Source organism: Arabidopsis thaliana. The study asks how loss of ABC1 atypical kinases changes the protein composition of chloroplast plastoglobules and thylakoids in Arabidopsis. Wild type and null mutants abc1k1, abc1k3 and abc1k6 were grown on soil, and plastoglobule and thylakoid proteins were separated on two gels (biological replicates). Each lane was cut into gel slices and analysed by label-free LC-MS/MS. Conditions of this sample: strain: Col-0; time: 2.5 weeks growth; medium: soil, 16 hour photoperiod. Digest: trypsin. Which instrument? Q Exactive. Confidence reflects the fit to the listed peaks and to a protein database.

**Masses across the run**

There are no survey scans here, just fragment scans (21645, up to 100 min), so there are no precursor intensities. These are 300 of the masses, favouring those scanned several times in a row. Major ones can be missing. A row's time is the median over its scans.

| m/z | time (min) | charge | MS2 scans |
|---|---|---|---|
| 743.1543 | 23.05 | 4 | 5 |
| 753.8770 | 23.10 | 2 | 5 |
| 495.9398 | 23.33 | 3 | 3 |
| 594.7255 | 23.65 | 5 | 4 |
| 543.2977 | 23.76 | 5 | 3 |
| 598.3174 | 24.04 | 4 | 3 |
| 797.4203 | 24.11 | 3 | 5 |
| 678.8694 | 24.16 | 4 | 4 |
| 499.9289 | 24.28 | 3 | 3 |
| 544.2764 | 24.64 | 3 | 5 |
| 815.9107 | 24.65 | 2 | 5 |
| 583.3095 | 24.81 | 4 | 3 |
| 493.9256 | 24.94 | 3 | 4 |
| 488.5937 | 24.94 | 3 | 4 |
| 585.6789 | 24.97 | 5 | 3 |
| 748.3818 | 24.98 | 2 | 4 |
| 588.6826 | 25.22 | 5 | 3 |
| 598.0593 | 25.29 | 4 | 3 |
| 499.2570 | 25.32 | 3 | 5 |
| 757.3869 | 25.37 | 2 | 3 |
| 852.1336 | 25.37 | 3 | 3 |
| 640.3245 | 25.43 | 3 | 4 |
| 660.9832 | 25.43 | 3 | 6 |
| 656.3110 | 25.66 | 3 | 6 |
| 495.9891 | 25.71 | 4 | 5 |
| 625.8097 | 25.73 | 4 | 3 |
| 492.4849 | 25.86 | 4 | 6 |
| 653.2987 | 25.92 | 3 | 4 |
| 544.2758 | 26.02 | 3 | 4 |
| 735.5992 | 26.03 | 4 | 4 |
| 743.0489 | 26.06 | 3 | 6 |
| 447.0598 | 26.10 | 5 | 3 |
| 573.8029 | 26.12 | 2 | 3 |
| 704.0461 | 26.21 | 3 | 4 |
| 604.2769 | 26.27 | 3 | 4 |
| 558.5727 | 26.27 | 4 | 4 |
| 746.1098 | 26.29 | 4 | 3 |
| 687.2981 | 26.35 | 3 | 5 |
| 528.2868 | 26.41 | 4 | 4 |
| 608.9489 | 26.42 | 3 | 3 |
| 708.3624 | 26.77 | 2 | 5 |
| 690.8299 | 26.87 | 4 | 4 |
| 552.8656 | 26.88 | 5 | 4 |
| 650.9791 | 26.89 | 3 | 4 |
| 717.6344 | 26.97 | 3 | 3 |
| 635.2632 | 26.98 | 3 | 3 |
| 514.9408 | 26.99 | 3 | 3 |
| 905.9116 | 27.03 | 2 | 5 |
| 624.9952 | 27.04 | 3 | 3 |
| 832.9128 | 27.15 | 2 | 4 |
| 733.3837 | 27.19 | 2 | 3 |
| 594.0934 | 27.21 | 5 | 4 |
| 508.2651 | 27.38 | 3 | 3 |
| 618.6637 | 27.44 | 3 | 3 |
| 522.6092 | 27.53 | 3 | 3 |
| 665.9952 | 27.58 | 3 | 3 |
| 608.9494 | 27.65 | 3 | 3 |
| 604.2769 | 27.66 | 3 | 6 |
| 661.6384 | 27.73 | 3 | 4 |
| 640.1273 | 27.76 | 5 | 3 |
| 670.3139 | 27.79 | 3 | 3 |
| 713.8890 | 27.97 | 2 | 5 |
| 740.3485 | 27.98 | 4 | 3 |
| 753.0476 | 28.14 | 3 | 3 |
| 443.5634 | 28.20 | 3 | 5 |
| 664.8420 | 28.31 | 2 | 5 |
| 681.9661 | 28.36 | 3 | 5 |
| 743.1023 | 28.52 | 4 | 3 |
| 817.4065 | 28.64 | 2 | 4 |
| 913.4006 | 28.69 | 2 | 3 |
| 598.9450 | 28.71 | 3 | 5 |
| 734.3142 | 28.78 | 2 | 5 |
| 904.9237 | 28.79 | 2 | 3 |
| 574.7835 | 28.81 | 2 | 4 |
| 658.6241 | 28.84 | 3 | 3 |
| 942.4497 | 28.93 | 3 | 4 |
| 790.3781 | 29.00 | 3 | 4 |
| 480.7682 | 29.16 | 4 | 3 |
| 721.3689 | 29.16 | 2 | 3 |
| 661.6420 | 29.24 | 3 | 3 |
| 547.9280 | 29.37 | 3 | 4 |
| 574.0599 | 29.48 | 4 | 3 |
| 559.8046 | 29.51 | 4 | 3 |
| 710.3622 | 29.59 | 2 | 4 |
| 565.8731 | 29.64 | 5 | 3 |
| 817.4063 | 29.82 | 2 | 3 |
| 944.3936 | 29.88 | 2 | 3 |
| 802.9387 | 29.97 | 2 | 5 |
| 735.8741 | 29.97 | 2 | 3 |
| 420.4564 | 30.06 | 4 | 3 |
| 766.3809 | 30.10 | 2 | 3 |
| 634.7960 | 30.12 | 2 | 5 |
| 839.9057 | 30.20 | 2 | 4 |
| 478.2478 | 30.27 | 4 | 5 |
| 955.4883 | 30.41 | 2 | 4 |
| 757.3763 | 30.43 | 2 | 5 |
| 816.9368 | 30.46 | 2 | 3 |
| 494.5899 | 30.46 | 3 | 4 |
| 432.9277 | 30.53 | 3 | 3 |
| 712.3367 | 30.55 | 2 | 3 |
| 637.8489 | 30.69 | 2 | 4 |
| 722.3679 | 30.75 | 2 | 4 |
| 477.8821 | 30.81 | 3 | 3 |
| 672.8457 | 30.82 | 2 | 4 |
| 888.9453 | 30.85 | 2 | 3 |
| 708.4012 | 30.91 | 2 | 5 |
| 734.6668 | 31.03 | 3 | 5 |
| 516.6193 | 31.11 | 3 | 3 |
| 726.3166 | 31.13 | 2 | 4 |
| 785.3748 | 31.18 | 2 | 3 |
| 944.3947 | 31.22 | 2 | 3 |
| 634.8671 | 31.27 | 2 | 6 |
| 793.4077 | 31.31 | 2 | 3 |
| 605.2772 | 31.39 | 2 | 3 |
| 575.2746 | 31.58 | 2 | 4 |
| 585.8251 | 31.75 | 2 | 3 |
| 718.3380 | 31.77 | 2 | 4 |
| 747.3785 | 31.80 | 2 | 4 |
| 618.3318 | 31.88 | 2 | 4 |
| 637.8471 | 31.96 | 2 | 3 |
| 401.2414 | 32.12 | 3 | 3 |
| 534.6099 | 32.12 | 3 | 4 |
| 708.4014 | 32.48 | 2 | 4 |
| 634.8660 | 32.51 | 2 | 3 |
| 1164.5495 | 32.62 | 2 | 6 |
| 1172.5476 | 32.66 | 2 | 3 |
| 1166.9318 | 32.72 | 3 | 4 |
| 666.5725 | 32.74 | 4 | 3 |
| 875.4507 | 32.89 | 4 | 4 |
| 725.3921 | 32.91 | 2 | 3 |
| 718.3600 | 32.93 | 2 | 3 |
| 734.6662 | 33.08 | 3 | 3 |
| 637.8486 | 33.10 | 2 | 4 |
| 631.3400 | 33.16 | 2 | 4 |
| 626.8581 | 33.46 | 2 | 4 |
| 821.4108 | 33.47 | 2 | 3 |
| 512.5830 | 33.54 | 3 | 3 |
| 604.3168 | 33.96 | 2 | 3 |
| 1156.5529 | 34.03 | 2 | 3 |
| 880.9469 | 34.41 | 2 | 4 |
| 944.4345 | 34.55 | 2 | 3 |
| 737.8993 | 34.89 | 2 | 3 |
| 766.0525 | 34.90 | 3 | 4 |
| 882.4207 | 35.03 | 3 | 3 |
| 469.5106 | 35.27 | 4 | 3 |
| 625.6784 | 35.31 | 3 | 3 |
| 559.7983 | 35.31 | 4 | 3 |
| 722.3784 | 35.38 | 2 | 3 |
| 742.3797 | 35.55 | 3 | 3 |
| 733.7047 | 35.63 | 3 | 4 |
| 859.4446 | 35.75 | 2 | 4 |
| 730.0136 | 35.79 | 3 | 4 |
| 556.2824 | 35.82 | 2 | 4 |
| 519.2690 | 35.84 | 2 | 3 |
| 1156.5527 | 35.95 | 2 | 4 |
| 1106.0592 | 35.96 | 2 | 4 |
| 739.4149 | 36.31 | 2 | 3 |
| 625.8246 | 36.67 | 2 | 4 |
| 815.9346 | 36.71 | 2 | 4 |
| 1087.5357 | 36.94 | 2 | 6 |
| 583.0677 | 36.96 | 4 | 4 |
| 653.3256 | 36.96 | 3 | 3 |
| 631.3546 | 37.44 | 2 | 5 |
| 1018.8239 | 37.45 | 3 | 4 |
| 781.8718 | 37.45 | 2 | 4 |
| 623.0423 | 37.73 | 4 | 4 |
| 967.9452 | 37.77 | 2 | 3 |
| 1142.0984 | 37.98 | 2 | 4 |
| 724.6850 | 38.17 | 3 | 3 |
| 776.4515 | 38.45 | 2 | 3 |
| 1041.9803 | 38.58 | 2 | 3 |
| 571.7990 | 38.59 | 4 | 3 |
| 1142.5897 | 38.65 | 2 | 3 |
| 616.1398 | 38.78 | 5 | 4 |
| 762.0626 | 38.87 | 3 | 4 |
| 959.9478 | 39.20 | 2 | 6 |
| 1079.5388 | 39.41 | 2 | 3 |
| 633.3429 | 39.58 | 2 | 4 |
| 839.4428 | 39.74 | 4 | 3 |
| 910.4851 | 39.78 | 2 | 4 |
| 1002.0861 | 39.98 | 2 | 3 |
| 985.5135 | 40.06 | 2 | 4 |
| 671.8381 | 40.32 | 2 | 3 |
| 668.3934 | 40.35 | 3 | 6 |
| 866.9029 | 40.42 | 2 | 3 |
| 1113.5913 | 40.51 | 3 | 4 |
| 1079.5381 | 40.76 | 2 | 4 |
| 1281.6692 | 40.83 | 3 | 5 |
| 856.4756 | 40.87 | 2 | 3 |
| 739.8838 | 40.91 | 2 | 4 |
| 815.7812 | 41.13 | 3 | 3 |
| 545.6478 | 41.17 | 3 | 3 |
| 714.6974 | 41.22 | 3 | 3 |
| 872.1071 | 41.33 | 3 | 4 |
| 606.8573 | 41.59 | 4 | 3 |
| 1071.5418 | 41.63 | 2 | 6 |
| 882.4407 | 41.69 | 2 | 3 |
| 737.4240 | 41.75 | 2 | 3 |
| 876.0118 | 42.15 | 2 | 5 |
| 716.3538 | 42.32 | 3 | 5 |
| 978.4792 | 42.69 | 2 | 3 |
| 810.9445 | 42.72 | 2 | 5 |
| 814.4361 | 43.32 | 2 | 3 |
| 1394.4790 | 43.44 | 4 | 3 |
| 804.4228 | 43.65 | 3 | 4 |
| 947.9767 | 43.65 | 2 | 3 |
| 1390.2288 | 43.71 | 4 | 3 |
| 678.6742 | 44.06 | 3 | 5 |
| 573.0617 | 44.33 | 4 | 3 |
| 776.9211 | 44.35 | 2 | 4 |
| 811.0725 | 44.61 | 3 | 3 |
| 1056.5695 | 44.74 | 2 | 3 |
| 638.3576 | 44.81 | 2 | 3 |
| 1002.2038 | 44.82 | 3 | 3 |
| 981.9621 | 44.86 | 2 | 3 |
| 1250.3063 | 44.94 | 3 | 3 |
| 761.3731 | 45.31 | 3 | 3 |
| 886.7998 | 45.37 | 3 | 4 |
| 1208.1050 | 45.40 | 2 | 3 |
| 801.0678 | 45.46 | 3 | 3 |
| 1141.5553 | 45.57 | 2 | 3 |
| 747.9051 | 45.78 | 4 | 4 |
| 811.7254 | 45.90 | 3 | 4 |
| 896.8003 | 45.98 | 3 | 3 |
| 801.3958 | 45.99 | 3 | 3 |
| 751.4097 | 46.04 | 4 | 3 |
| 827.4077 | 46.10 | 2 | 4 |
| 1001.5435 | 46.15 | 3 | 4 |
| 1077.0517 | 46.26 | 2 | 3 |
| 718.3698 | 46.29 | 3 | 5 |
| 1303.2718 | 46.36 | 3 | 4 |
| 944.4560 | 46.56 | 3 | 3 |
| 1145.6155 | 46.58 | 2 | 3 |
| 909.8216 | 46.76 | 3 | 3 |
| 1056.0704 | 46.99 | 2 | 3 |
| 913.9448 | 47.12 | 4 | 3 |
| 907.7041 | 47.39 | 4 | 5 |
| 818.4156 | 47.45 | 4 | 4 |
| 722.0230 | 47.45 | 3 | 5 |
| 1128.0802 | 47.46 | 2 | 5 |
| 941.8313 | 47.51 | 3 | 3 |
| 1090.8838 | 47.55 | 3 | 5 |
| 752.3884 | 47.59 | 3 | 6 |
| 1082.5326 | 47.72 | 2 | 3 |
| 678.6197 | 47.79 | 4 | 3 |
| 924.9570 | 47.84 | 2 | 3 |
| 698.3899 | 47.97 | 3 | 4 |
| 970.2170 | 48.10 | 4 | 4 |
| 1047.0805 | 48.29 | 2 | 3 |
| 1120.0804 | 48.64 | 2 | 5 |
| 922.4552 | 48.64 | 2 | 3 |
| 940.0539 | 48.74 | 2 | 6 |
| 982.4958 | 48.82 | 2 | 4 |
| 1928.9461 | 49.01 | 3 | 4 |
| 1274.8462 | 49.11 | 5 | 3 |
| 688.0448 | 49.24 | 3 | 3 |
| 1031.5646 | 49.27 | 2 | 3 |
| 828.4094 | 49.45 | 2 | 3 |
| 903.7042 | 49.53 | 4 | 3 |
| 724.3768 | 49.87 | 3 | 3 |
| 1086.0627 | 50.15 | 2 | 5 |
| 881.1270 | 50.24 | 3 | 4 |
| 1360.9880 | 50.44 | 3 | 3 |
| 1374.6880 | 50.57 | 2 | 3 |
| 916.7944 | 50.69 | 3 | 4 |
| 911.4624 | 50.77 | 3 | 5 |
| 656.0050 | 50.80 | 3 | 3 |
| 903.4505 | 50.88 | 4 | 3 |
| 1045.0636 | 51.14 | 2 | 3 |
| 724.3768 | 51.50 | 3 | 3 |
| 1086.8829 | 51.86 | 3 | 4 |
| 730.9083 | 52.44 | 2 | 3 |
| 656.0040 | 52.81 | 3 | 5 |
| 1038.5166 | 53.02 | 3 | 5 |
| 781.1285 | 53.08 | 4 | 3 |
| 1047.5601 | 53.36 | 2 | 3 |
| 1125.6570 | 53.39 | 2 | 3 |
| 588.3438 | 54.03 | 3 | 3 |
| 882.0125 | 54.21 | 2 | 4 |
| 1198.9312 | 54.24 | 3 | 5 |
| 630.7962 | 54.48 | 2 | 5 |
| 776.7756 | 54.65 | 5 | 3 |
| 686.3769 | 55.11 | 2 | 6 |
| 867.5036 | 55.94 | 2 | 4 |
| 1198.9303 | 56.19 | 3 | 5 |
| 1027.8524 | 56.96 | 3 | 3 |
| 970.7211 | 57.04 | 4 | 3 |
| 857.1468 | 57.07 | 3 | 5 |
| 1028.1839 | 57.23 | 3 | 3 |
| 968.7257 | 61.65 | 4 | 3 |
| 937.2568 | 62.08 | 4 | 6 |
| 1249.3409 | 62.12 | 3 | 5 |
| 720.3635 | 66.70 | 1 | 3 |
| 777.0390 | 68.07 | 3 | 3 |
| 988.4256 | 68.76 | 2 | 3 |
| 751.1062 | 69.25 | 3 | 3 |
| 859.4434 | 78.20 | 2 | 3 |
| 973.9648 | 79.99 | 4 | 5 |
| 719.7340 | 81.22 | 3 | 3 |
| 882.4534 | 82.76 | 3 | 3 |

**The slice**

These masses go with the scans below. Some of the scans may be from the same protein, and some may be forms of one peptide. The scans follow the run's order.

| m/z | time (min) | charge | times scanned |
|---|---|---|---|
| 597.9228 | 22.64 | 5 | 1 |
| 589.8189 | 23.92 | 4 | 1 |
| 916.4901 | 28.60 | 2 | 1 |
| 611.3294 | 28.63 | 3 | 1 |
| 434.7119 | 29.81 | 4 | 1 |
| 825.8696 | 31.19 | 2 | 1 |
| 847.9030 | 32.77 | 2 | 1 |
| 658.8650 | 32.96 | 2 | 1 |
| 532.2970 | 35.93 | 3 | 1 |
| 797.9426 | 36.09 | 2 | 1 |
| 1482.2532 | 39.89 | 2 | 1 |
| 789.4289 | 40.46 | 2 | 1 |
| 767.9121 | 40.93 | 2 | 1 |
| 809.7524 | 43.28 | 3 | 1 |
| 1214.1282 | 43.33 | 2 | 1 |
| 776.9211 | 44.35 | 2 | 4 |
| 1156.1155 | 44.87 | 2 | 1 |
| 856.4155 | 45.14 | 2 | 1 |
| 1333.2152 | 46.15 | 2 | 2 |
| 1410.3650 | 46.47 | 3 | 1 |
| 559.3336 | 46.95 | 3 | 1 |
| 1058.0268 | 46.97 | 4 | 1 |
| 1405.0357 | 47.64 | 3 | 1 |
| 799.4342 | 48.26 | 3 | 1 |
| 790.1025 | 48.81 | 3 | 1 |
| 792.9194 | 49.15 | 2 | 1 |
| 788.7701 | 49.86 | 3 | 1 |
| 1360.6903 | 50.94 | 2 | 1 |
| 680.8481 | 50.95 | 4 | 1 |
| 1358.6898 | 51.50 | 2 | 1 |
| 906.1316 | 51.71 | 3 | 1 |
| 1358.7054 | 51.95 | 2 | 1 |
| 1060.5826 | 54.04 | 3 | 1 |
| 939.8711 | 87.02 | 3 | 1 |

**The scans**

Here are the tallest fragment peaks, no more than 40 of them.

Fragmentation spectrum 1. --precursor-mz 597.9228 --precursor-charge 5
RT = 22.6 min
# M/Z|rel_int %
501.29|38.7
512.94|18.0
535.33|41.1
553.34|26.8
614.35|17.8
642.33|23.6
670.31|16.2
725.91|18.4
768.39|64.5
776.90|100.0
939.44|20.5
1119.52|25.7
Likeliest peptide: EVKPVPTKPVTQEPTAPKEDEAP(+15.99)PKEK (unlikely); else EVKPVPTKPVTQEPTAPKEDEAPP(+15.99)KEK (unlikely)
From: Protein TIC 62, chloroplastic (TIC62, Q8H0U5), if the peptide is right
Peak labels (best match):
501.29: y4
614.35: y5
642.33: y11++
776.90: y14++
553.34: b5
768.39: y14-NH3++
535.33: b5-H2O
670.31: internal-PKEDEA

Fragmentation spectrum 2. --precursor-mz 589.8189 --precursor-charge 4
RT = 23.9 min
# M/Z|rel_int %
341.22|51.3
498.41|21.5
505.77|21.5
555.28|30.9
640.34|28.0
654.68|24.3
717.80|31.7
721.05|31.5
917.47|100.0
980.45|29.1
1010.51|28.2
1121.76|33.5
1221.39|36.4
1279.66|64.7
Likeliest peptide: PVPTKPVTQEPTAPKEDEAPPK (possible)
From: Protein TIC 62, chloroplastic (TIC62, Q8H0U5), if the peptide is right
Peak labels:
341.22: y3
1010.51: y9
505.77: y9++
1279.66: y12
640.34: y12++
917.47: y17++
654.68: y18+++
555.28: internal-PVTQE

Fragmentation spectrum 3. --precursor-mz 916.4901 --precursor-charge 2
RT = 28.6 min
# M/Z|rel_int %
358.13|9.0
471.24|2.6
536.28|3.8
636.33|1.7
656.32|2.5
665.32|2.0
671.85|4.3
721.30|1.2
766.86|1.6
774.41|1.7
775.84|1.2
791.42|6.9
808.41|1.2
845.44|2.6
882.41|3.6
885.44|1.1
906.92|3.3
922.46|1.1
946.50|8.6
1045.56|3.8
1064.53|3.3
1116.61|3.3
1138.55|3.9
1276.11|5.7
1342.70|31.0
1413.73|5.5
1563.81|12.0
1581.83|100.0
Likeliest peptide: HIPAAPEAVTANAALSNGK (probable)
From: Pre-mRNA-processing factor 19 homolog 2 (PRP19B, O22785)
Peak labels:
774.41: y8
845.44: y9
946.50: y10
1045.56: y11
1116.61: y12
1342.70: y14
671.85: y14++
1413.73: y15
1581.83: y17
791.42: y17++
1563.81: y17-H2O

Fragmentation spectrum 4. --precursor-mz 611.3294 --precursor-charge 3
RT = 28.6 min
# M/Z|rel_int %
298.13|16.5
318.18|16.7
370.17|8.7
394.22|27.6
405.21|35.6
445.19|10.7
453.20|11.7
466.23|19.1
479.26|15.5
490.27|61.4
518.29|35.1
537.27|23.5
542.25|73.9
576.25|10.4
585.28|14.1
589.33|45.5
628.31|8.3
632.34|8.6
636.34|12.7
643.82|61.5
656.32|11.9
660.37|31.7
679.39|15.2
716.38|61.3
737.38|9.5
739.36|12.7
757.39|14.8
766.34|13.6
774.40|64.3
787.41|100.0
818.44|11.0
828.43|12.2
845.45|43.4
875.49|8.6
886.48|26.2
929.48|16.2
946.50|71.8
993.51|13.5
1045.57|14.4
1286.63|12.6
Same neutral mass as scan 3, at another charge and at about the same time. The peaks in common include scan 3's y8, y9, y10 and y11.
Likeliest peptide: HIPAAPEAVTANAALSNGK (confident)
From: Pre-mRNA-processing factor 19 homolog 2 (PRP19B, O22785)
Peak labels:
405.21: y4
518.29: y5
589.33: y6
660.37: y7
774.40: y8
845.45: y9
946.50: y10
1045.57: y11
490.27: b5
716.38: b7
787.41: b8
886.48: b9
757.39: y8-NH3
828.43: y9-NH3
929.48: y10-NH3
466.23: internal-PAAPE
537.27: internal-PAAPEA

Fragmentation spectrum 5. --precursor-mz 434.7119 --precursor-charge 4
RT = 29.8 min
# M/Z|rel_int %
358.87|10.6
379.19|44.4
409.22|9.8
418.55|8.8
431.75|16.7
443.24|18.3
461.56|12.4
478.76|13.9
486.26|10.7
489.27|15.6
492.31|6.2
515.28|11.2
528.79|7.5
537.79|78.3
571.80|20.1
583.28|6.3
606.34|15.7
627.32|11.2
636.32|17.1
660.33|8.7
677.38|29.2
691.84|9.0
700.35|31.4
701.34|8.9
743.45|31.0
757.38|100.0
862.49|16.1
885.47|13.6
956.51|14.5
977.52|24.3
Likeliest peptide: TSFEEWAKPGH(+57.02)FSR (likely)
From: Photosystem I P700 chlorophyll a apoprotein A1 (psaA, P56766), if the peptide is right
Peak labels:
409.22: y3
660.33: y5
757.38: y6
379.19: y6++
885.47: y7
443.24: y7++
956.51: y8
478.76: y8++
571.80: y9++
636.32: y10++
627.32: y10-H2O++
691.84: y11-H2O++

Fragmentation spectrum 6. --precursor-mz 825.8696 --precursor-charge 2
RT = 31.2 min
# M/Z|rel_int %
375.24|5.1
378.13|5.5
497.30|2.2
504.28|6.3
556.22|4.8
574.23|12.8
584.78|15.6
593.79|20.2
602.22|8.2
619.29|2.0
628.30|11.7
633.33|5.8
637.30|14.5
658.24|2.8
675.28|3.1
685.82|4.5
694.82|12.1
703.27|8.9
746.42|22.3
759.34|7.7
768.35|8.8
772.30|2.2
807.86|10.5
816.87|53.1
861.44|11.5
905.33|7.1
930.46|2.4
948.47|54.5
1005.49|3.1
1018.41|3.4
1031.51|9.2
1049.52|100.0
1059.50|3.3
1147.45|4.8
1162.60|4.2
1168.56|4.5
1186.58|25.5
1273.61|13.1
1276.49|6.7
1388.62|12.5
Likeliest peptide: DFDSHTSDLEEISR (confident)
From: Photosystem I P700 chlorophyll a apoprotein A1 (psaA, P56766)
Peak labels:
375.24: y3
504.28: y4
633.33: y5
746.42: y6
861.44: y7
948.47: y8
1049.52: y9
1186.58: y10
593.79: y10++
1273.61: y11
637.30: y11++
1388.62: y12
694.82: y12++
768.35: y13++
378.13: b3
602.22: b5
703.27: b6
905.33: b8
1018.41: b9
1147.45: b10
574.23: b10++
1276.49: b11
930.46: y8-H2O
1031.51: y9-H2O
1168.56: y10-H2O
584.78: y10-H2O++
628.30: y11-H2O++
685.82: y12-H2O++
759.34: y13-H2O++
772.30: b7-H2O
675.28: a6
816.87: parent-H2O++

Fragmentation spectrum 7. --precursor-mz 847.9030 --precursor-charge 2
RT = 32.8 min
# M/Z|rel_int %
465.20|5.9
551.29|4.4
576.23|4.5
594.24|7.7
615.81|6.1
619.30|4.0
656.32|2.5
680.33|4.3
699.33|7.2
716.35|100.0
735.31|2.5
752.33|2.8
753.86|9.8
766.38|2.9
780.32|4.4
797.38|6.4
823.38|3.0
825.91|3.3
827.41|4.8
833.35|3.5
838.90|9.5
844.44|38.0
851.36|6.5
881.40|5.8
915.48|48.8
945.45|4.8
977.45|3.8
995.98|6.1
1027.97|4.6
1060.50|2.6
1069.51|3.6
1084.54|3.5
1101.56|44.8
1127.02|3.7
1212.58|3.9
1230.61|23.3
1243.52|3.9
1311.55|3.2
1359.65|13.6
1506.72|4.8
Likeliest peptide: TSFEEWAKPGH(+15.99)FSR (possible); else TSFEEWAKP(+15.99)GHFSR (unlikely)
From: Photosystem I P700 chlorophyll a apoprotein A1 (psaA, P56766), if the peptide is right
Peak labels (best match):
619.30: y5
716.35: y6
844.44: y7
915.48: y8
1101.56: y9
551.29: y9++
1230.61: y10
615.81: y10++
1359.65: y11
680.33: y11++
1506.72: y12
753.86: y12++
797.38: y13++
465.20: b4
594.24: b5
780.32: b6
851.36: b7
699.33: y6-NH3
827.41: y7-NH3
1084.54: y9-NH3
1212.58: y10-H2O
576.23: b5-H2O
833.35: b7-H2O
752.33: b13-NH3++
838.90: parent-H2O++

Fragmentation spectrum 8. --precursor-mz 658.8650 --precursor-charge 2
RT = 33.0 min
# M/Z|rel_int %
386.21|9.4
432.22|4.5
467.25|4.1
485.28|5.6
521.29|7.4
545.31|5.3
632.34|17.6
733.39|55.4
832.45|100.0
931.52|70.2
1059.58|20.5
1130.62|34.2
Likeliest peptide: EKQSLVSELQR (probable)
From: Homeobox-leucine zipper protein ATHB-12 (ATHB-12, Q9M276)
Peak labels:
545.31: y4
632.34: y5
931.52: y8
1059.58: y9
386.21: b3
521.29: y9-H2O++

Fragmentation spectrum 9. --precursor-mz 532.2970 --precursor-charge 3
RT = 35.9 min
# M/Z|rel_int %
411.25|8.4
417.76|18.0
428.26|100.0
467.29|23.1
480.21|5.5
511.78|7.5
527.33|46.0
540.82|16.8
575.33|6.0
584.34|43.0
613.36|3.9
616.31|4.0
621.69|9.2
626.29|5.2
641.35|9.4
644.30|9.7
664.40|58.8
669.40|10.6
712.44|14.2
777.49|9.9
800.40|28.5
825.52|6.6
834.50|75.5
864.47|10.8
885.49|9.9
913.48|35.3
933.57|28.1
Likeliest peptide: QEGLSFVGLHVPVGR (confident)
From: Ferredoxin--nitrite reductase, chloroplastic (NIR1, Q39161)
Peak labels:
428.26: y4
527.33: y5
664.40: y6
777.49: y7
834.50: y8
417.76: y8++
933.57: y9
467.29: y9++
540.82: y10++
584.34: y11++
669.40: y13++
575.33: y11-H2O++
644.30: b6-H2O
800.40: b8-H2O
913.48: b9-H2O

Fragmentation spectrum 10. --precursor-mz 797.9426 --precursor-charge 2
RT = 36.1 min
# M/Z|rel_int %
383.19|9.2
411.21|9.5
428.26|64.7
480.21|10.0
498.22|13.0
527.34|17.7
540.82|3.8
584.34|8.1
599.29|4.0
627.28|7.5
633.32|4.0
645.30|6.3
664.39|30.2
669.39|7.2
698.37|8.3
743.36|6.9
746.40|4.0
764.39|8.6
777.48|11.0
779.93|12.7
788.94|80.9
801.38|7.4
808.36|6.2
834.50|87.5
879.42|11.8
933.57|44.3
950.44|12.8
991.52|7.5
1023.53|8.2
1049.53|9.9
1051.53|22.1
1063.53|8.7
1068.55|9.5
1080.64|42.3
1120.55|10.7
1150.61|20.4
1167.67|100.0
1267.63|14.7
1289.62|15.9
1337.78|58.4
The same neutral mass as scan 9, in a different charge state and at about the same time. Shared peaks include that scan's y5, y6, y7, y8, y9, y10++, y11++ and y13++.
Likeliest peptide: QEGLSFVGLHVPVGR (confident)
From: Ferredoxin--nitrite reductase, chloroplastic (NIR1, Q39161)
Peak labels:
428.26: y4
527.34: y5
664.39: y6
777.48: y7
834.50: y8
933.57: y9
1080.64: y10
540.82: y10++
1167.67: y11
584.34: y11++
1337.78: y13
669.39: y13++
1068.55: b10
498.22: b5-NH3
801.38: b8-NH3
1051.53: b10-NH3
1150.61: b11-NH3
788.94: parent-H2O++

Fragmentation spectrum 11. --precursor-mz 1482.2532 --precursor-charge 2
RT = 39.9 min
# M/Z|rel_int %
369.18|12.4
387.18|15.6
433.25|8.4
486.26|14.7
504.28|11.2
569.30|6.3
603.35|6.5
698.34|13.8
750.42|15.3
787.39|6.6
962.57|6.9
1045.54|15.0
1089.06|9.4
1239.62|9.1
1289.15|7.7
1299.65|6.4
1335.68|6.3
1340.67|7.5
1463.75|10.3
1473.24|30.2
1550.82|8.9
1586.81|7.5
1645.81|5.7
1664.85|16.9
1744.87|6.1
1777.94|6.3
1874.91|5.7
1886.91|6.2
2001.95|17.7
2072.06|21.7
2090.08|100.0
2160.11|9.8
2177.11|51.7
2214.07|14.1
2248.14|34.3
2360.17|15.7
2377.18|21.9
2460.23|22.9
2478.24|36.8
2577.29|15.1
Likeliest peptide: (+42.01)-ASSVVTEASPTNLNSKEEDLVFVAGATGK (possible)
From: Protein TIC 62, chloroplastic (TIC62, Q8H0U5), if the peptide is right
Peak labels:
433.25: y5
504.28: y6
603.35: y7
750.42: y8
962.57: y10
1335.68: y13
1550.82: y15
1664.85: y16
1777.94: y17
2090.08: y20
1045.54: y20++
2177.11: y21
1089.06: y21++
2248.14: y22
2377.18: y23
2478.24: y24
1239.62: y24++
2577.29: y25
1289.15: y25++
486.26: b5
787.39: b8
1299.65: b13
1886.91: b18
2001.95: b19
2214.07: b21
2460.23: b23
2072.06: y20-H2O
2160.11: y21-NH3
2360.17: y23-NH3
369.18: b4-H2O
569.30: b6-H2O
698.34: b7-H2O
1473.24: parent-H2O++

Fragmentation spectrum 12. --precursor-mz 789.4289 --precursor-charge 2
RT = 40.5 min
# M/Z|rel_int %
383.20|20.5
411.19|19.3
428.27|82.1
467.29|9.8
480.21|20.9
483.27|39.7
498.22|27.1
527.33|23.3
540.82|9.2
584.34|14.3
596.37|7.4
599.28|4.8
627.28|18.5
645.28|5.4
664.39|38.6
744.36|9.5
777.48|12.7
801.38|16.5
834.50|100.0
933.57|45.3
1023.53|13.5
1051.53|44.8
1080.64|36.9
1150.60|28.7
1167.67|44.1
Relative to scan 9, the neutral mass is about 17.03 Da lighter. Shared peaks include that scan's y5, y6, y7, y8, y9, y9++, y10++ and y11++.
Likeliest peptide: (-17.03)-QEGLSFVGLHVPVGR (confident)
From: Ferredoxin--nitrite reductase, chloroplastic (NIR1, Q39161)
Peak labels:
428.27: y4
527.33: y5
664.39: y6
777.48: y7
834.50: y8
933.57: y9
467.29: y9++
1080.64: y10
540.82: y10++
1167.67: y11
584.34: y11++
411.19: b4
498.22: b5
645.28: b6
744.36: b7
801.38: b8
1051.53: b10
1150.60: b11
480.21: b5-H2O
627.28: b6-H2O
1023.53: a10

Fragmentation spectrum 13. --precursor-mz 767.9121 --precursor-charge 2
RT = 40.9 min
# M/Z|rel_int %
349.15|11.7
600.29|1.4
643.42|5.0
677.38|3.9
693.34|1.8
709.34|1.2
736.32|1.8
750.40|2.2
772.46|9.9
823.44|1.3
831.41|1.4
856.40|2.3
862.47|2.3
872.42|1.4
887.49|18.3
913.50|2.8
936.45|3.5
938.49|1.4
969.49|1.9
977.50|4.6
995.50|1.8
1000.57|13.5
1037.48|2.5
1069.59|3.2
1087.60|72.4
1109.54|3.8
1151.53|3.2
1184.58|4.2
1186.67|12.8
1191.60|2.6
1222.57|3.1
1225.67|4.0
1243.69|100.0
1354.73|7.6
Likeliest peptide: YQGVSLDELEILR (confident)
From: Lycopene beta/epsilon cyclase protein (LCYB, Q0WVA1)
Peak labels:
643.42: y5
772.46: y6
887.49: y7
1000.57: y8
1087.60: y9
1186.67: y10
1243.69: y11
349.15: b3
1069.59: y9-H2O
1354.73: y12-NH3
677.38: y12-H2O++

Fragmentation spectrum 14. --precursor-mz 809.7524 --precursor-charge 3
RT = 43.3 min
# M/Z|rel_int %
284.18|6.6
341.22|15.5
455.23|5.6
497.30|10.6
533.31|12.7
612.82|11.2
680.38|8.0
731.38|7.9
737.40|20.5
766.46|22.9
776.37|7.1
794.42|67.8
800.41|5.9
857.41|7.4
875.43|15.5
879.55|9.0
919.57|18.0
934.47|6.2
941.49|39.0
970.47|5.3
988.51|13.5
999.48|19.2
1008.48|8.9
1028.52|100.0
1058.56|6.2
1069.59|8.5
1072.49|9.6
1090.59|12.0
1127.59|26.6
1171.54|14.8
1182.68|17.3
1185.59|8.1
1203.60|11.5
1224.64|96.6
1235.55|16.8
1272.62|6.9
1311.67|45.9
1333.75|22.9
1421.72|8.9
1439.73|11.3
Likeliest peptide: VLQFGDASGIQSPVSFGGFGSLTR (confident)
From: Lycopene beta/epsilon cyclase protein (LCYB, Q0WVA1)
Peak labels:
533.31: y5
737.40: y7
794.42: y8
941.49: y9
1028.52: y10
1127.59: y11
1224.64: y12
612.82: y12++
1311.67: y13
1439.73: y14
341.22: b3
731.38: b7
875.43: b9
988.51: b10
1203.60: b12
1421.72: y14-H2O
857.41: b9-H2O
1185.59: b12-H2O

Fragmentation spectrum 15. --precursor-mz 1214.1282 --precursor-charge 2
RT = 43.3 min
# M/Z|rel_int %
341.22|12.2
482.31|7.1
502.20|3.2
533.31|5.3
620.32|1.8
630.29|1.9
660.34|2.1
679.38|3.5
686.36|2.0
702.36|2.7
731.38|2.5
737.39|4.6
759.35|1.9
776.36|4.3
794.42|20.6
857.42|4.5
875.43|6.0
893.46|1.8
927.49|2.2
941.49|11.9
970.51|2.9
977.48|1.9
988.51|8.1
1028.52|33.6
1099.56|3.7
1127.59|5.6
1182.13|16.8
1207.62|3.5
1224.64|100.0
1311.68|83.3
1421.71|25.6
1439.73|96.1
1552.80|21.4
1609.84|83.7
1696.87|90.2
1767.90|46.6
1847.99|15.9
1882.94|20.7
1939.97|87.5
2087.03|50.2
The same neutral mass as scan 14, in a different charge state and at about the same time. Shared peaks include scan 14's y7, y8, y9, y10, y11, y12, y13 and y14.
Likeliest peptide: VLQFGDASGIQSPVSFGGFGSLTR (confident)
From: Lycopene beta/epsilon cyclase protein (LCYB, Q0WVA1)
Peak labels:
533.31: y5
737.39: y7
794.42: y8
941.49: y9
1028.52: y10
1127.59: y11
1224.64: y12
1311.68: y13
1439.73: y14
1552.80: y15
1609.84: y16
1696.87: y17
1767.90: y18
1882.94: y19
1939.97: y20
2087.03: y21
341.22: b3
660.34: b6
731.38: b7
875.43: b9
988.51: b10
1207.62: y12-NH3
1421.71: y14-H2O
857.42: b9-H2O
970.51: b10-H2O
1099.56: b11-NH3

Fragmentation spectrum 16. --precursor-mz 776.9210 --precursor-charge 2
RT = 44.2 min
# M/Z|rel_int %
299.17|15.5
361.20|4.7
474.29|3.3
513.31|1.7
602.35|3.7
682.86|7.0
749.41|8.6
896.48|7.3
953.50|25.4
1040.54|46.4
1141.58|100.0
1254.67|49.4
Likeliest peptide: GIQITSGFFQIWR (confident)
From: Photosystem I P700 chlorophyll a apoprotein A1 (psaA, P56766)
Peak labels:
361.20: y2
474.29: y3
602.35: y4
749.41: y5
896.48: y6
953.50: y7
1040.54: y8
1141.58: y9
1254.67: y10
299.17: b3
513.31: b5
682.86: y11-H2O++

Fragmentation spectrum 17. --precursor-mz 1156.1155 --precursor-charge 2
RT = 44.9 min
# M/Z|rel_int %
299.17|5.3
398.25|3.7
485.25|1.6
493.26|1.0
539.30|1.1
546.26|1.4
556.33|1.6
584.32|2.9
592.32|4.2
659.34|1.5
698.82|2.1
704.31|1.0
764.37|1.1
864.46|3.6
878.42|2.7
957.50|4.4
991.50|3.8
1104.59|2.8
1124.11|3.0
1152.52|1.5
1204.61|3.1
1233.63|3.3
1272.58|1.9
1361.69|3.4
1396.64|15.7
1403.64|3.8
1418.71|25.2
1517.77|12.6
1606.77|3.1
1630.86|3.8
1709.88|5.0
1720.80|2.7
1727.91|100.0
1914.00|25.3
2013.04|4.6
Likeliest peptide: AQVVWPIVGQEILNGDVGGGFR (confident)
From: Photosystem I P700 chlorophyll a apoprotein A1 (psaA, P56766)
Peak labels:
493.26: y5
592.32: y6
764.37: y8
878.42: y9
991.50: y10
1104.59: y11
1233.63: y12
1361.69: y13
1418.71: y14
1517.77: y15
1630.86: y16
1727.91: y17
864.46: y17++
1914.00: y18
957.50: y18++
2013.04: y19
299.17: b3
398.25: b4
584.32: b5
1709.88: y17-H2O
556.33: a5

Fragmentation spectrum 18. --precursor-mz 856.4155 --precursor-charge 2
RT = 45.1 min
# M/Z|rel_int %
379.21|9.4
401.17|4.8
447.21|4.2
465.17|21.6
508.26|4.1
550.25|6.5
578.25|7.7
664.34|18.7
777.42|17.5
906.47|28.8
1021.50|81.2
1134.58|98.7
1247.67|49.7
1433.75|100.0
Likeliest peptide: MM(+15.99)WLIDELGVEGFR (possible); else M(+15.99)MWLIDELGVEGFR (possible)
From: Ferredoxin--nitrite reductase, chloroplastic (NIR1, Q39161)
Peak labels (best match):
379.21: y3
508.26: y4
664.34: y6
777.42: y7
906.47: y8
1021.50: y9
1134.58: y10
1247.67: y11
1433.75: y12
465.17: b3
578.25: b4
401.17: b3-CH4SO
447.21: internal-M(+15.99)WL

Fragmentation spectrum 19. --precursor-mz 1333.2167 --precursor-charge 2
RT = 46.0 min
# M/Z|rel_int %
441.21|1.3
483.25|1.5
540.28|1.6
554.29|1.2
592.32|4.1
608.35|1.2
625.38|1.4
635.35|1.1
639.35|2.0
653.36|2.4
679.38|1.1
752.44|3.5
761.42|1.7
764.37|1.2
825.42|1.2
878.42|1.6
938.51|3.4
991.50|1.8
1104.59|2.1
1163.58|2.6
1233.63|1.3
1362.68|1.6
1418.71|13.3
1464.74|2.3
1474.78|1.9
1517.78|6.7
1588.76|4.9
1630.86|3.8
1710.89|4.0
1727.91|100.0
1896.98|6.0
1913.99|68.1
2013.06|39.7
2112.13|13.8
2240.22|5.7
Relative to scan 17, the neutral mass is about 354.20 Da heavier. The peaks in common include scan 17's y11, y12, y14, y15, y16, y17, y18 and y19. Shifted by that mass: scan 17's b3 to 653.36 (b7 here), b4 to 752.44 (b8 here), b5 to 938.51 (b9 here).
Likeliest peptide: IGPSAQVVWPIVGQEILNGDVGGGFR (confident)
From: Photosystem I P700 chlorophyll a apoprotein A1 (psaA, P56766)
Peak labels:
592.32: y6
764.37: y8
878.42: y9
991.50: y10
1104.59: y11
1233.63: y12
1418.71: y14
1517.78: y15
1630.86: y16
1727.91: y17
1913.99: y18
2013.06: y19
2112.13: y20
653.36: b7
752.44: b8
938.51: b9
1710.89: y17-NH3
1896.98: y18-NH3
635.35: b7-H2O

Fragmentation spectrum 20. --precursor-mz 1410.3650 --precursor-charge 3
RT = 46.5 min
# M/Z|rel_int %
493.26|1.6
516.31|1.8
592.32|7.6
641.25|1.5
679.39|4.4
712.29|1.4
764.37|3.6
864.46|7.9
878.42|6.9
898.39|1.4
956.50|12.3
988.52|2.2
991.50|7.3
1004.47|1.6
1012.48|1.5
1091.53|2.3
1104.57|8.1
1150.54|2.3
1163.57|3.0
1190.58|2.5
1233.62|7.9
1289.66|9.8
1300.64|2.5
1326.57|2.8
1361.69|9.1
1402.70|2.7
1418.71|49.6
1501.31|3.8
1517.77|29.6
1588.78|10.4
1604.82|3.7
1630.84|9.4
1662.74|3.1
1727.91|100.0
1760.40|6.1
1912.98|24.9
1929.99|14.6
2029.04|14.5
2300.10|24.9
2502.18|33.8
Likeliest peptide: FSNYEAWLSDPTHIGPSAQVVW(+15.99)PIVGQEILNGDVGGGFR (possible)
From: Photosystem I P700 chlorophyll a apoprotein A1 (psaA, P56766), if the peptide is right
Peak labels:
493.26: y5
592.32: y6
764.37: y8
878.42: y9
991.50: y10
1104.57: y11
1233.62: y12
1361.69: y13
1418.71: y14
1517.77: y15
1630.84: y16
1727.91: y17
864.46: y17++
1929.99: y18
2029.04: y19
641.25: b5
712.29: b6
898.39: b7
2300.10: b21
1150.54: b21++
2502.18: b22
1912.98: y18-NH3
956.50: y18-H2O++

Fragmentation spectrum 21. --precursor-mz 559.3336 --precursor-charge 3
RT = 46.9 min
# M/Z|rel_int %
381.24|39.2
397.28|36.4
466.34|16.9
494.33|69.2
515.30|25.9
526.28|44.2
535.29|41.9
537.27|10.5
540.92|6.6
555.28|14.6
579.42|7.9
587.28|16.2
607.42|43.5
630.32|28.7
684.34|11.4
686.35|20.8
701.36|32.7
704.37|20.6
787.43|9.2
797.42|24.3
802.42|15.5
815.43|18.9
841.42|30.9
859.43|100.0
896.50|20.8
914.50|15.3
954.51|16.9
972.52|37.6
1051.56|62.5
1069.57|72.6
Likeliest peptide: VALLPIPLGTADFLVH (confident)
From: Photosystem I P700 chlorophyll a apoprotein A1 (psaA, P56766)
Peak labels:
515.30: y4
630.32: y5
701.36: y6
802.42: y7
859.43: y8
972.52: y9
1069.57: y10
535.29: y10++
397.28: b4
494.33: b5
607.42: b6
841.42: y8-H2O
954.51: y9-H2O
1051.56: y10-H2O
526.28: y10-H2O++
555.28: internal-PLGTAD

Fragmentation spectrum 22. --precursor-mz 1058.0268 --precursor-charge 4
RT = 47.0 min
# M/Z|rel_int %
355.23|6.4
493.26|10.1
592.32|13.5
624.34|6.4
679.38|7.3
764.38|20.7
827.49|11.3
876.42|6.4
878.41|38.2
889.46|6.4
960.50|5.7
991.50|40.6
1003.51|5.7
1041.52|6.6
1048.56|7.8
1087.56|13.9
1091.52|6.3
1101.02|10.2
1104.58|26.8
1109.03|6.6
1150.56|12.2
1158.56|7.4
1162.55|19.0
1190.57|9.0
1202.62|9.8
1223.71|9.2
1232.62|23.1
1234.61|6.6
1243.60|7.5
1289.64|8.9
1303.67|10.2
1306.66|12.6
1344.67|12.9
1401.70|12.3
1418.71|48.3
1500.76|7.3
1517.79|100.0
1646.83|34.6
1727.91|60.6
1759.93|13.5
Likeliest peptide: FSNYEAWLSDPTHIGPSAQVVW(+15.99)PIVGQEILNGDVGGGFR (unlikely); else FSNYEAW(+15.99)LSDPTHIGPSAQVVWPIVGQEILNGDVGGGFR (unlikely)
From: Photosystem I P700 chlorophyll a apoprotein A1 (psaA, P56766), if the peptide is right
Peak labels (best match):
493.26: y5
592.32: y6
764.38: y8
878.41: y9
991.50: y10
1104.58: y11
1418.71: y14
1517.79: y15
1727.91: y17
1101.02: b20++
1150.56: b21++
1087.56: y11-NH3
1344.67: y13-NH3
1500.76: y15-NH3
624.34: internal-PIVGQE

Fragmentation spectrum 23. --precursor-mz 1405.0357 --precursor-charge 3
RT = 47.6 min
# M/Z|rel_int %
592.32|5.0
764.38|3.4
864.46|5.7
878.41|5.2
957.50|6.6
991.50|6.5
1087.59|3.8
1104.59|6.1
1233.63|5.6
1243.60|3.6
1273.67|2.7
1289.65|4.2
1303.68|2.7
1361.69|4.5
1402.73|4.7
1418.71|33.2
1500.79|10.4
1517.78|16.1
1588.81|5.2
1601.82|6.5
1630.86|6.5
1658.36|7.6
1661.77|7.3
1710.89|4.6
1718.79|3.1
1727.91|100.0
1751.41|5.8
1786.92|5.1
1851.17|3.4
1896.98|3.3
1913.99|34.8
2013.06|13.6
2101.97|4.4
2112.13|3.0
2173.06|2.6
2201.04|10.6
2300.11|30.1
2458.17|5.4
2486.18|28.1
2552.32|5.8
Compared with scan 19, the neutral mass is about 1547.67 Da heavier. Recurring here: that scan's y12, y14, y15, y16, y17, y18, y19 and y20. Moved by the same mass: that scan's b7 to 2201.04 (b20 here), b8 to 2300.11 (b21 here), b9 to 2486.18 (b22 here).
Likeliest peptide: FSNYEAWLSDPTHIGPSAQVVWPIVGQEILNGDVGGGFR (confident)
From: Photosystem I P700 chlorophyll a apoprotein A1 (psaA, P56766)
Peak labels:
592.32: y6
878.41: y9
991.50: y10
1104.59: y11
1233.63: y12
1361.69: y13
1418.71: y14
1517.78: y15
1630.86: y16
1727.91: y17
864.46: y17++
1913.99: y18
957.50: y18++
2013.06: y19
2112.13: y20
2552.32: y25
1500.79: y29++
1601.82: y31++
1658.36: y32++
1751.41: y33++
1786.92: y34++
1661.77: b14
1718.79: b15
2101.97: b19
2201.04: b20
2300.11: b21
2486.18: b22
1243.60: b22++
1710.89: y17-NH3
1896.98: y18-NH3

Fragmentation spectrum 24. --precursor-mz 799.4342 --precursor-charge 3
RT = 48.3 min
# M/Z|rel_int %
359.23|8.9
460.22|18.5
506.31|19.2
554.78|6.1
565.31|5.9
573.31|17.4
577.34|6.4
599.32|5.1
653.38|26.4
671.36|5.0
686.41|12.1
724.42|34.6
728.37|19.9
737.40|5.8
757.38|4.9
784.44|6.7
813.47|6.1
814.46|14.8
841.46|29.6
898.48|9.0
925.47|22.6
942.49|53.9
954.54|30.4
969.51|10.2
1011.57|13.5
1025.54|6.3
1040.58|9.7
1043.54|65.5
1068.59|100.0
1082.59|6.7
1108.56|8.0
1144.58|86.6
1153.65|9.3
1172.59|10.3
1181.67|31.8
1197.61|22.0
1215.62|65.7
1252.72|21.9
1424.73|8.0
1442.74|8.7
Likeliest peptide: AVGVTHYLLGGIATTW(+31.99)AFFLAR (probable)
From: Photosystem I P700 chlorophyll a apoprotein A1 (psaA, P56766)
Peak labels:
506.31: y4
653.38: y5
724.42: y6
942.49: y7
1043.54: y8
1144.58: y9
1215.62: y10
1442.74: y13
565.31: b6
728.37: b7
841.46: b8
954.54: b9
1011.57: b10
1068.59: b11
1181.67: b12
1252.72: b13
925.47: y7-NH3
1197.61: y10-H2O
599.32: y10-H2O++
1424.73: y13-H2O
813.47: a8

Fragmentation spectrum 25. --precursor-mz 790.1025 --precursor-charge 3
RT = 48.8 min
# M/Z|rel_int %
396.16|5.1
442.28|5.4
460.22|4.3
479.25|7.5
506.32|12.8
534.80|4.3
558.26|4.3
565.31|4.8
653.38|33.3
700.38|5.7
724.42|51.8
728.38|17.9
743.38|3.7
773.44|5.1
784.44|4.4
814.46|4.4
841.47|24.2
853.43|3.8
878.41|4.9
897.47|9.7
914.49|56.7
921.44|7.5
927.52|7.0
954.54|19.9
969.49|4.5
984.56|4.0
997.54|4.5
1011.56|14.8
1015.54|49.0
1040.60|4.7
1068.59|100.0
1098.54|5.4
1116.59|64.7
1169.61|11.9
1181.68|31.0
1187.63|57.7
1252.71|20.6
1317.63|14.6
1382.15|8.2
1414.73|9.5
Compared with scan 24, this peptide measures about 28.00 Da lighter. Recurring here: that scan's b9, b10, b11, b12, b13, y4, y5 and y6. Shifted by that mass: that scan's y7 to 914.49, y8 to 1015.54, y9 to 1116.59, y10 to 1187.63, y13 to 1414.73.
Likeliest peptide: AVGVTHYLLGGIATTW(+3.99)AFFLAR (probable)
From: Photosystem I P700 chlorophyll a apoprotein A1 (psaA, P56766)
Peak labels:
506.32: y4
653.38: y5
724.42: y6
914.49: y7
1015.54: y8
1116.59: y9
1187.63: y10
1414.73: y13
565.31: b6
728.38: b7
841.47: b8
954.54: b9
1011.56: b10
1068.59: b11
534.80: b11++
1181.68: b12
1252.71: b13
897.47: y7-NH3
997.54: y8-H2O
1169.61: y10-H2O
700.38: a7
1040.60: a11
784.44: parent-NH3+++

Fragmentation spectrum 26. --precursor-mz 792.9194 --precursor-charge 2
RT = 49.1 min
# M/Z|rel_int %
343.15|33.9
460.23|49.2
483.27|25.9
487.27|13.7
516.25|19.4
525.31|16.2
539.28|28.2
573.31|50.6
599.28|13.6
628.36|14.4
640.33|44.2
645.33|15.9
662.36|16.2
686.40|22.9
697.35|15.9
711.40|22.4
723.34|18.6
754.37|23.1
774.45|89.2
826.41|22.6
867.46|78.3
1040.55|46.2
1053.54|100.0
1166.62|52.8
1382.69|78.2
Likeliest peptide: GGLDPVTGGLWLTDIA (confident)
From: Photosystem I P700 chlorophyll a apoprotein A1 (psaA, P56766)
Peak labels:
539.28: b6
640.33: b7
697.35: b8
754.37: b9
867.46: b10
1053.54: b11
1166.62: b12
1382.69: b14
525.31: internal-PVTGGL

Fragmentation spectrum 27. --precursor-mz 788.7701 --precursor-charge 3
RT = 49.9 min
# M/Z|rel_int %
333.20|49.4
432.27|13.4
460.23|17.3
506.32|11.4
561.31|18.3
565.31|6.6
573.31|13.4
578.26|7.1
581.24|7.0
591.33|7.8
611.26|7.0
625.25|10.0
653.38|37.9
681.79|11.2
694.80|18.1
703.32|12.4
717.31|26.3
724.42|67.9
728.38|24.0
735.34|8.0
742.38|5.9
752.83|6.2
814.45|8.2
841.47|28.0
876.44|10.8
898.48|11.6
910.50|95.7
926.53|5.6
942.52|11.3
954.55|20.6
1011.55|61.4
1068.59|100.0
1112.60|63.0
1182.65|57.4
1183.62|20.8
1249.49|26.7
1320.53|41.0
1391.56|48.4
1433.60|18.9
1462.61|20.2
Against scan 25, this peptide measures about 4.00 Da lighter. Shared peaks include that scan's b6, b7, b8, b9, b10, b11, y5 and y6. Moved by the same mass: scan 25's y7 to 910.50, y9 to 1112.60, y10 to 1183.62.
Likeliest peptide: AVGVTHYLLGGIATTWAFFLAR (confident)
From: Photosystem I P700 chlorophyll a apoprotein A1 (psaA, P56766)
Peak labels:
653.38: y5
724.42: y6
910.50: y7
1112.60: y9
1183.62: y10
565.31: b6
728.38: b7
841.47: b8
954.55: b9
1011.55: b10
1068.59: b11
591.33: b12++
1182.65: parent++

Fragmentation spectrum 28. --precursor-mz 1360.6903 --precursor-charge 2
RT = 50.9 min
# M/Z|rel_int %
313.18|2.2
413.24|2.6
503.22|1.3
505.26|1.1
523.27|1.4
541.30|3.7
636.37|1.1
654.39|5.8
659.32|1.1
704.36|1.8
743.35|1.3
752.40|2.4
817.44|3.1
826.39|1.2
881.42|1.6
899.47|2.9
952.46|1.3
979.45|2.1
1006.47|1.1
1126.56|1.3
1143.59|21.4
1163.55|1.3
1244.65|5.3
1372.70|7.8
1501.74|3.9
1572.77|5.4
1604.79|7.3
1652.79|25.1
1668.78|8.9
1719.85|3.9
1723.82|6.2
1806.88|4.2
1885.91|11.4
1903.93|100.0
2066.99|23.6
Likeliest peptide: DLLAQLYPSFAEGATPFFTLNW(+3.99)SK (probable)
From: Photosystem I P700 chlorophyll a apoprotein A1 (psaA, P56766)
Peak labels:
752.40: y6
899.47: y7
1143.59: y9
1244.65: y10
1372.70: y12
1501.74: y13
1572.77: y14
1719.85: y15
1806.88: y16
1903.93: y17
952.46: y17++
2066.99: y18
541.30: b5
654.39: b6
817.44: b7
1126.56: y9-NH3
1885.91: y17-H2O

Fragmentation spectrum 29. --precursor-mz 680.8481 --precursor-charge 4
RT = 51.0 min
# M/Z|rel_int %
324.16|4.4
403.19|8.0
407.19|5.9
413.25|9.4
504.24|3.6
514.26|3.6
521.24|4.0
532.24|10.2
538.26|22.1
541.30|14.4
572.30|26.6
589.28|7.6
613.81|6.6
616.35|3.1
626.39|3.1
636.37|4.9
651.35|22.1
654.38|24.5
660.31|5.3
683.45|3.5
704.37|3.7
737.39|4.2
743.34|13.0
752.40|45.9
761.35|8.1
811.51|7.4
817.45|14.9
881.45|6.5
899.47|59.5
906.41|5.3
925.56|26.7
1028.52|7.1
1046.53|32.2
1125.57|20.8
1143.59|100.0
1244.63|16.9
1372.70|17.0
Likeliest peptide: DLLAQLYPSFAEGATPFFTLNW(+3.99)SK (possible)
From: Photosystem I P700 chlorophyll a apoprotein A1 (psaA, P56766), if the peptide is right
Peak labels:
538.26: y4
651.35: y5
752.40: y6
899.47: y7
1046.53: y8
1143.59: y9
572.30: y9++
1244.63: y10
1372.70: y12
541.30: b5
654.38: b6
817.45: b7
521.24: y4-NH3
881.45: y7-H2O
1028.52: y8-H2O
1125.57: y9-H2O
613.81: y10-H2O++
636.37: b6-H2O
626.39: a6
532.24: internal-PSFAE

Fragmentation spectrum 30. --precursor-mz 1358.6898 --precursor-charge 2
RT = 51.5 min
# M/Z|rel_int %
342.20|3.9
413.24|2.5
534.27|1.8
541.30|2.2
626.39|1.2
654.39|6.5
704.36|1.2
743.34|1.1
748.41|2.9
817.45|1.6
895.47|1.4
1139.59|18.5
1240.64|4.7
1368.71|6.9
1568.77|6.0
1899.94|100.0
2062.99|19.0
Relative to scan 28, this peptide measures about 4.00 Da lighter. The peaks in common include that scan's b5, b6 and b7. Shifted by that mass: that scan's y6 to 748.41, y7 to 895.47, y9 to 1139.59, y10 to 1240.64, y12 to 1368.71.
Likeliest peptide: DLLAQLYPSFAEGATPFFTLNWSK (confident)
From: Photosystem I P700 chlorophyll a apoprotein A1 (psaA, P56766)
Peak labels:
534.27: y4
748.41: y6
895.47: y7
1139.59: y9
1240.64: y10
1368.71: y12
1568.77: y14
1899.94: y17
2062.99: y18
342.20: b3
413.24: b4
541.30: b5
654.39: b6
817.45: b7
626.39: a6

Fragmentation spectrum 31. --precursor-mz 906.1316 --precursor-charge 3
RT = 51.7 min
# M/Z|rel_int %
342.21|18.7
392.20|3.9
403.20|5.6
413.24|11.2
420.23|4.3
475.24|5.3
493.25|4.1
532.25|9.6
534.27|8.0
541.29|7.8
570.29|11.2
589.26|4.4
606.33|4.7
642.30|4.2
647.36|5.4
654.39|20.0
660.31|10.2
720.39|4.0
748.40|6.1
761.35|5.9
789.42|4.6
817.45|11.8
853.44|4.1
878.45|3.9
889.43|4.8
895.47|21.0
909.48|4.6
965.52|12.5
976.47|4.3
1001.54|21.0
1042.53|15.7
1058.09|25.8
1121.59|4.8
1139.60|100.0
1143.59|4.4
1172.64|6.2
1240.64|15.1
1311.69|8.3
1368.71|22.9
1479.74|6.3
The same neutral mass as scan 30, at another charge and at about the same time. Recurring here: scan 30's b6, b7, y4, y6, y7, y9, y10 and y12.
Likeliest peptide: DLLAQLYPSFAEGATPFFTLNWSK (confident)
From: Photosystem I P700 chlorophyll a apoprotein A1 (psaA, P56766)
Peak labels:
534.27: y4
647.36: y5
748.40: y6
895.47: y7
1042.53: y8
1139.60: y9
570.29: y9++
1240.64: y10
1311.69: y11
1368.71: y12
413.24: b4
541.29: b5
654.39: b6
817.45: b7
1001.54: b9
403.20: y3-NH3
878.45: y7-NH3
1121.59: y9-H2O
1479.74: y13-H2O
392.20: internal-PFF
493.25: internal-TPFF
589.26: internal-PSFAEG
606.33: internal-PFFTL

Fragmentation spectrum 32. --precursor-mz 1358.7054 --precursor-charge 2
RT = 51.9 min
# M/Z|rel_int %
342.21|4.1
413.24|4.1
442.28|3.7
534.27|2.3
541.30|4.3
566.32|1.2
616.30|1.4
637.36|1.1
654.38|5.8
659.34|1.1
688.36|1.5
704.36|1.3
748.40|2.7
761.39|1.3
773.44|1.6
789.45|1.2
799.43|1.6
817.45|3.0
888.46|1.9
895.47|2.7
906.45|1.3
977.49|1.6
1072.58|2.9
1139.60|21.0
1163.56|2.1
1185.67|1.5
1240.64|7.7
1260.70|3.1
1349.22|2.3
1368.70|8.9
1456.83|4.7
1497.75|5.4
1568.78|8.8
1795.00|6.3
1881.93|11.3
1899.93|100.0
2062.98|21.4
Same neutral mass as scan 31, at another charge and at about the same time. Recurring here: that scan's b6, b7, y4, y6, y7, y9, y10 and y12.
Likeliest peptide: DLLAQLYPSFAEGATPFFTLNWSK (probable)
From: Photosystem I P700 chlorophyll a apoprotein A1 (psaA, P56766)
Peak labels:
534.27: y4
748.40: y6
895.47: y7
1139.60: y9
1240.64: y10
1368.70: y12
1497.75: y13
1568.78: y14
1899.93: y17
2062.98: y18
342.21: b3
413.24: b4
541.30: b5
654.38: b6
817.45: b7
1881.93: y17-H2O
637.36: b6-NH3
799.43: b7-H2O
789.45: a7

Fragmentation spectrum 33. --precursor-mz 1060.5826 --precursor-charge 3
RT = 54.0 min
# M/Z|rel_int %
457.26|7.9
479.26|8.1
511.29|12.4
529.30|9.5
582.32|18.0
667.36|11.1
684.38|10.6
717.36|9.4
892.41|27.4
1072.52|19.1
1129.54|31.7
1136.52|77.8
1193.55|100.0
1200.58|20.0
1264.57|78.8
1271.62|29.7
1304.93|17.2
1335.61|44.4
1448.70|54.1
Likeliest peptide: GSLGTIAPLAIGLIVGANILAAGPFSGGSM(+15.99)NPAR (possible)
From: Aquaporin TIP2-1 (TIP2-1, Q41951), if the peptide is right
Peak labels:
457.26: y4
892.41: y9
1136.52: y11
1193.55: y12
1264.57: y13
1335.61: y14
1448.70: y15
529.30: b6
1271.62: y14-CH4SO
511.29: b6-H2O
582.32: b7-H2O

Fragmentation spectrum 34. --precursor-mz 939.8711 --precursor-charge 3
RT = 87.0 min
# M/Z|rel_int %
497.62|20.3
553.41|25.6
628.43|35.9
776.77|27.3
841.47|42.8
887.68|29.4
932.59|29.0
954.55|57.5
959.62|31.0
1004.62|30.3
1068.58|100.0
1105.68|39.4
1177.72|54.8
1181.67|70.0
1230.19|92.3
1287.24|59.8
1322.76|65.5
Compared with scan 27, the neutral mass is about 453.30 Da heavier. The peaks in common include scan 27's b8, b9 and b11. Shifted by that mass: scan 27's b7 to 1181.67 (b12 here), y6 to 1177.72 (y11 here).
Likeliest peptide: AVGVTHYLLGGIATTWAFFLARIIAVG (probable)
From: Photosystem I P700 chlorophyll a apoprotein A1 (psaA, P56766)
Peak labels:
628.43: y6
959.62: y9
1177.72: y11
841.47: b8
954.55: b9
1068.58: b11
1181.67: b12
1230.19: b23++
1287.24: y24-NH3++

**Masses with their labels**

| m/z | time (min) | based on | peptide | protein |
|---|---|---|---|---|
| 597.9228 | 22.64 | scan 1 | EVKPVPTKPVTQEPTAPKEDEAP(+15.99)PKEK (only a guess) | TIC62, if the peptide is right |
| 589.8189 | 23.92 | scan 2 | PVPTKPVTQEPTAPKEDEAPPK (uncertain) | TIC62, if the peptide is right |
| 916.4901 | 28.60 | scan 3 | HIPAAPEAVTANAALSNGK | PRP19B |
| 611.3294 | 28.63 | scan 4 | HIPAAPEAVTANAALSNGK | PRP19B |
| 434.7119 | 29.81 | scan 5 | TSFEEWAKPGH(+57.02)FSR (uncertain) | psaA, if the peptide is right |
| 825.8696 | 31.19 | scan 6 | DFDSHTSDLEEISR | psaA |
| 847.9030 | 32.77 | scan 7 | TSFEEWAKPGH(+15.99)FSR (only a guess) | psaA, if the peptide is right |
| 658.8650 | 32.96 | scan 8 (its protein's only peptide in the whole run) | EKQSLVSELQR | ATHB-12 (rests on one peptide) |
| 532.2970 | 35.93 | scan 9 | QEGLSFVGLHVPVGR | NIR1 |
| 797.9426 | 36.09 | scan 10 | QEGLSFVGLHVPVGR | NIR1 |
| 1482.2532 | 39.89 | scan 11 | (+42.01)-ASSVVTEASPTNLNSKEEDLVFVAGATGK (uncertain) | TIC62, if the peptide is right |
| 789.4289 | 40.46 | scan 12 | (-17.03)-QEGLSFVGLHVPVGR | NIR1 |
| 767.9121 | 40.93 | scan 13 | YQGVSLDELEILR | LCYB |
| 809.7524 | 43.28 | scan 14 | VLQFGDASGIQSPVSFGGFGSLTR | LCYB |
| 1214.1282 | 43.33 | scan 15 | VLQFGDASGIQSPVSFGGFGSLTR | LCYB |
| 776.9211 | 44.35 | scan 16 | GIQITSGFFQIWR | psaA |
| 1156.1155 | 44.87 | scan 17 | AQVVWPIVGQEILNGDVGGGFR | psaA |
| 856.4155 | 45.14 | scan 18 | MM(+15.99)WLIDELGVEGFR (site uncertain) | NIR1 |
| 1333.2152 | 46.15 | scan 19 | IGPSAQVVWPIVGQEILNGDVGGGFR | psaA |
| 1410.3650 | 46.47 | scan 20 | FSNYEAWLSDPTHIGPSAQVVW(+15.99)PIVGQEILNGDVGGGFR (only a guess) | psaA, if the peptide is right |
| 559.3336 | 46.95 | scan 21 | VALLPIPLGTADFLVH | psaA |
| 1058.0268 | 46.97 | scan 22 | FSNYEAWLSDPTHIGPSAQVVW(+15.99)PIVGQEILNGDVGGGFR (only a guess) | psaA, if the peptide is right |
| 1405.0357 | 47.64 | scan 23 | FSNYEAWLSDPTHIGPSAQVVWPIVGQEILNGDVGGGFR | psaA |
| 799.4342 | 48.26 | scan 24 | AVGVTHYLLGGIATTW(+31.99)AFFLAR | psaA |
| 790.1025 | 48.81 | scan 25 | AVGVTHYLLGGIATTW(+3.99)AFFLAR | psaA |
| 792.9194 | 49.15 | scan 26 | GGLDPVTGGLWLTDIA | psaA |
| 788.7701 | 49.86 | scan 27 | AVGVTHYLLGGIATTWAFFLAR | psaA |
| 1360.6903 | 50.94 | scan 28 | DLLAQLYPSFAEGATPFFTLNW(+3.99)SK | psaA |
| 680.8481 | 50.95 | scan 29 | DLLAQLYPSFAEGATPFFTLNW(+3.99)SK (only a guess) | psaA, if the peptide is right |
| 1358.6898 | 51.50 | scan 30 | DLLAQLYPSFAEGATPFFTLNWSK | psaA |
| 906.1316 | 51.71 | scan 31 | DLLAQLYPSFAEGATPFFTLNWSK | psaA |
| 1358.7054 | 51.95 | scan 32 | DLLAQLYPSFAEGATPFFTLNWSK | psaA |
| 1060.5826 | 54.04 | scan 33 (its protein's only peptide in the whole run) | GSLGTIAPLAIGLIVGANILAAGPFSGGSM(+15.99)NPAR (uncertain) | TIP2-1, if the peptide is right (rests on one peptide) |
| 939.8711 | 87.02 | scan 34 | AVGVTHYLLGGIATTWAFFLARIIAVG | psaA |

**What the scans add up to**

- Scans 6, 16, 17, 19, 21, 23, 24, 25, 26, 27, 28, 30, 31, 32 and 34: 10 peptides of Photosystem I P700 chlorophyll a apoprotein A1 (psaA, P56766). These scans cover residues 55-68, 95-146, 245-268, 277-292, 519-534 and 724-750 of its 750 residues. Scans 5, 7, 20, 22 and 29 may belong here too.
- Scans 9, 10, 12 and 18: 2 peptides of Ferredoxin--nitrite reductase, chloroplastic (NIR1, Q39161). These scans cover residues 333-346 and 384-398 of its 586 residues.
- Scans 13, 14 and 15: 2 peptides of Lycopene beta/epsilon cyclase protein (LCYB, Q0WVA1). These scans cover residues 358-370 and 391-414 of its 585 residues.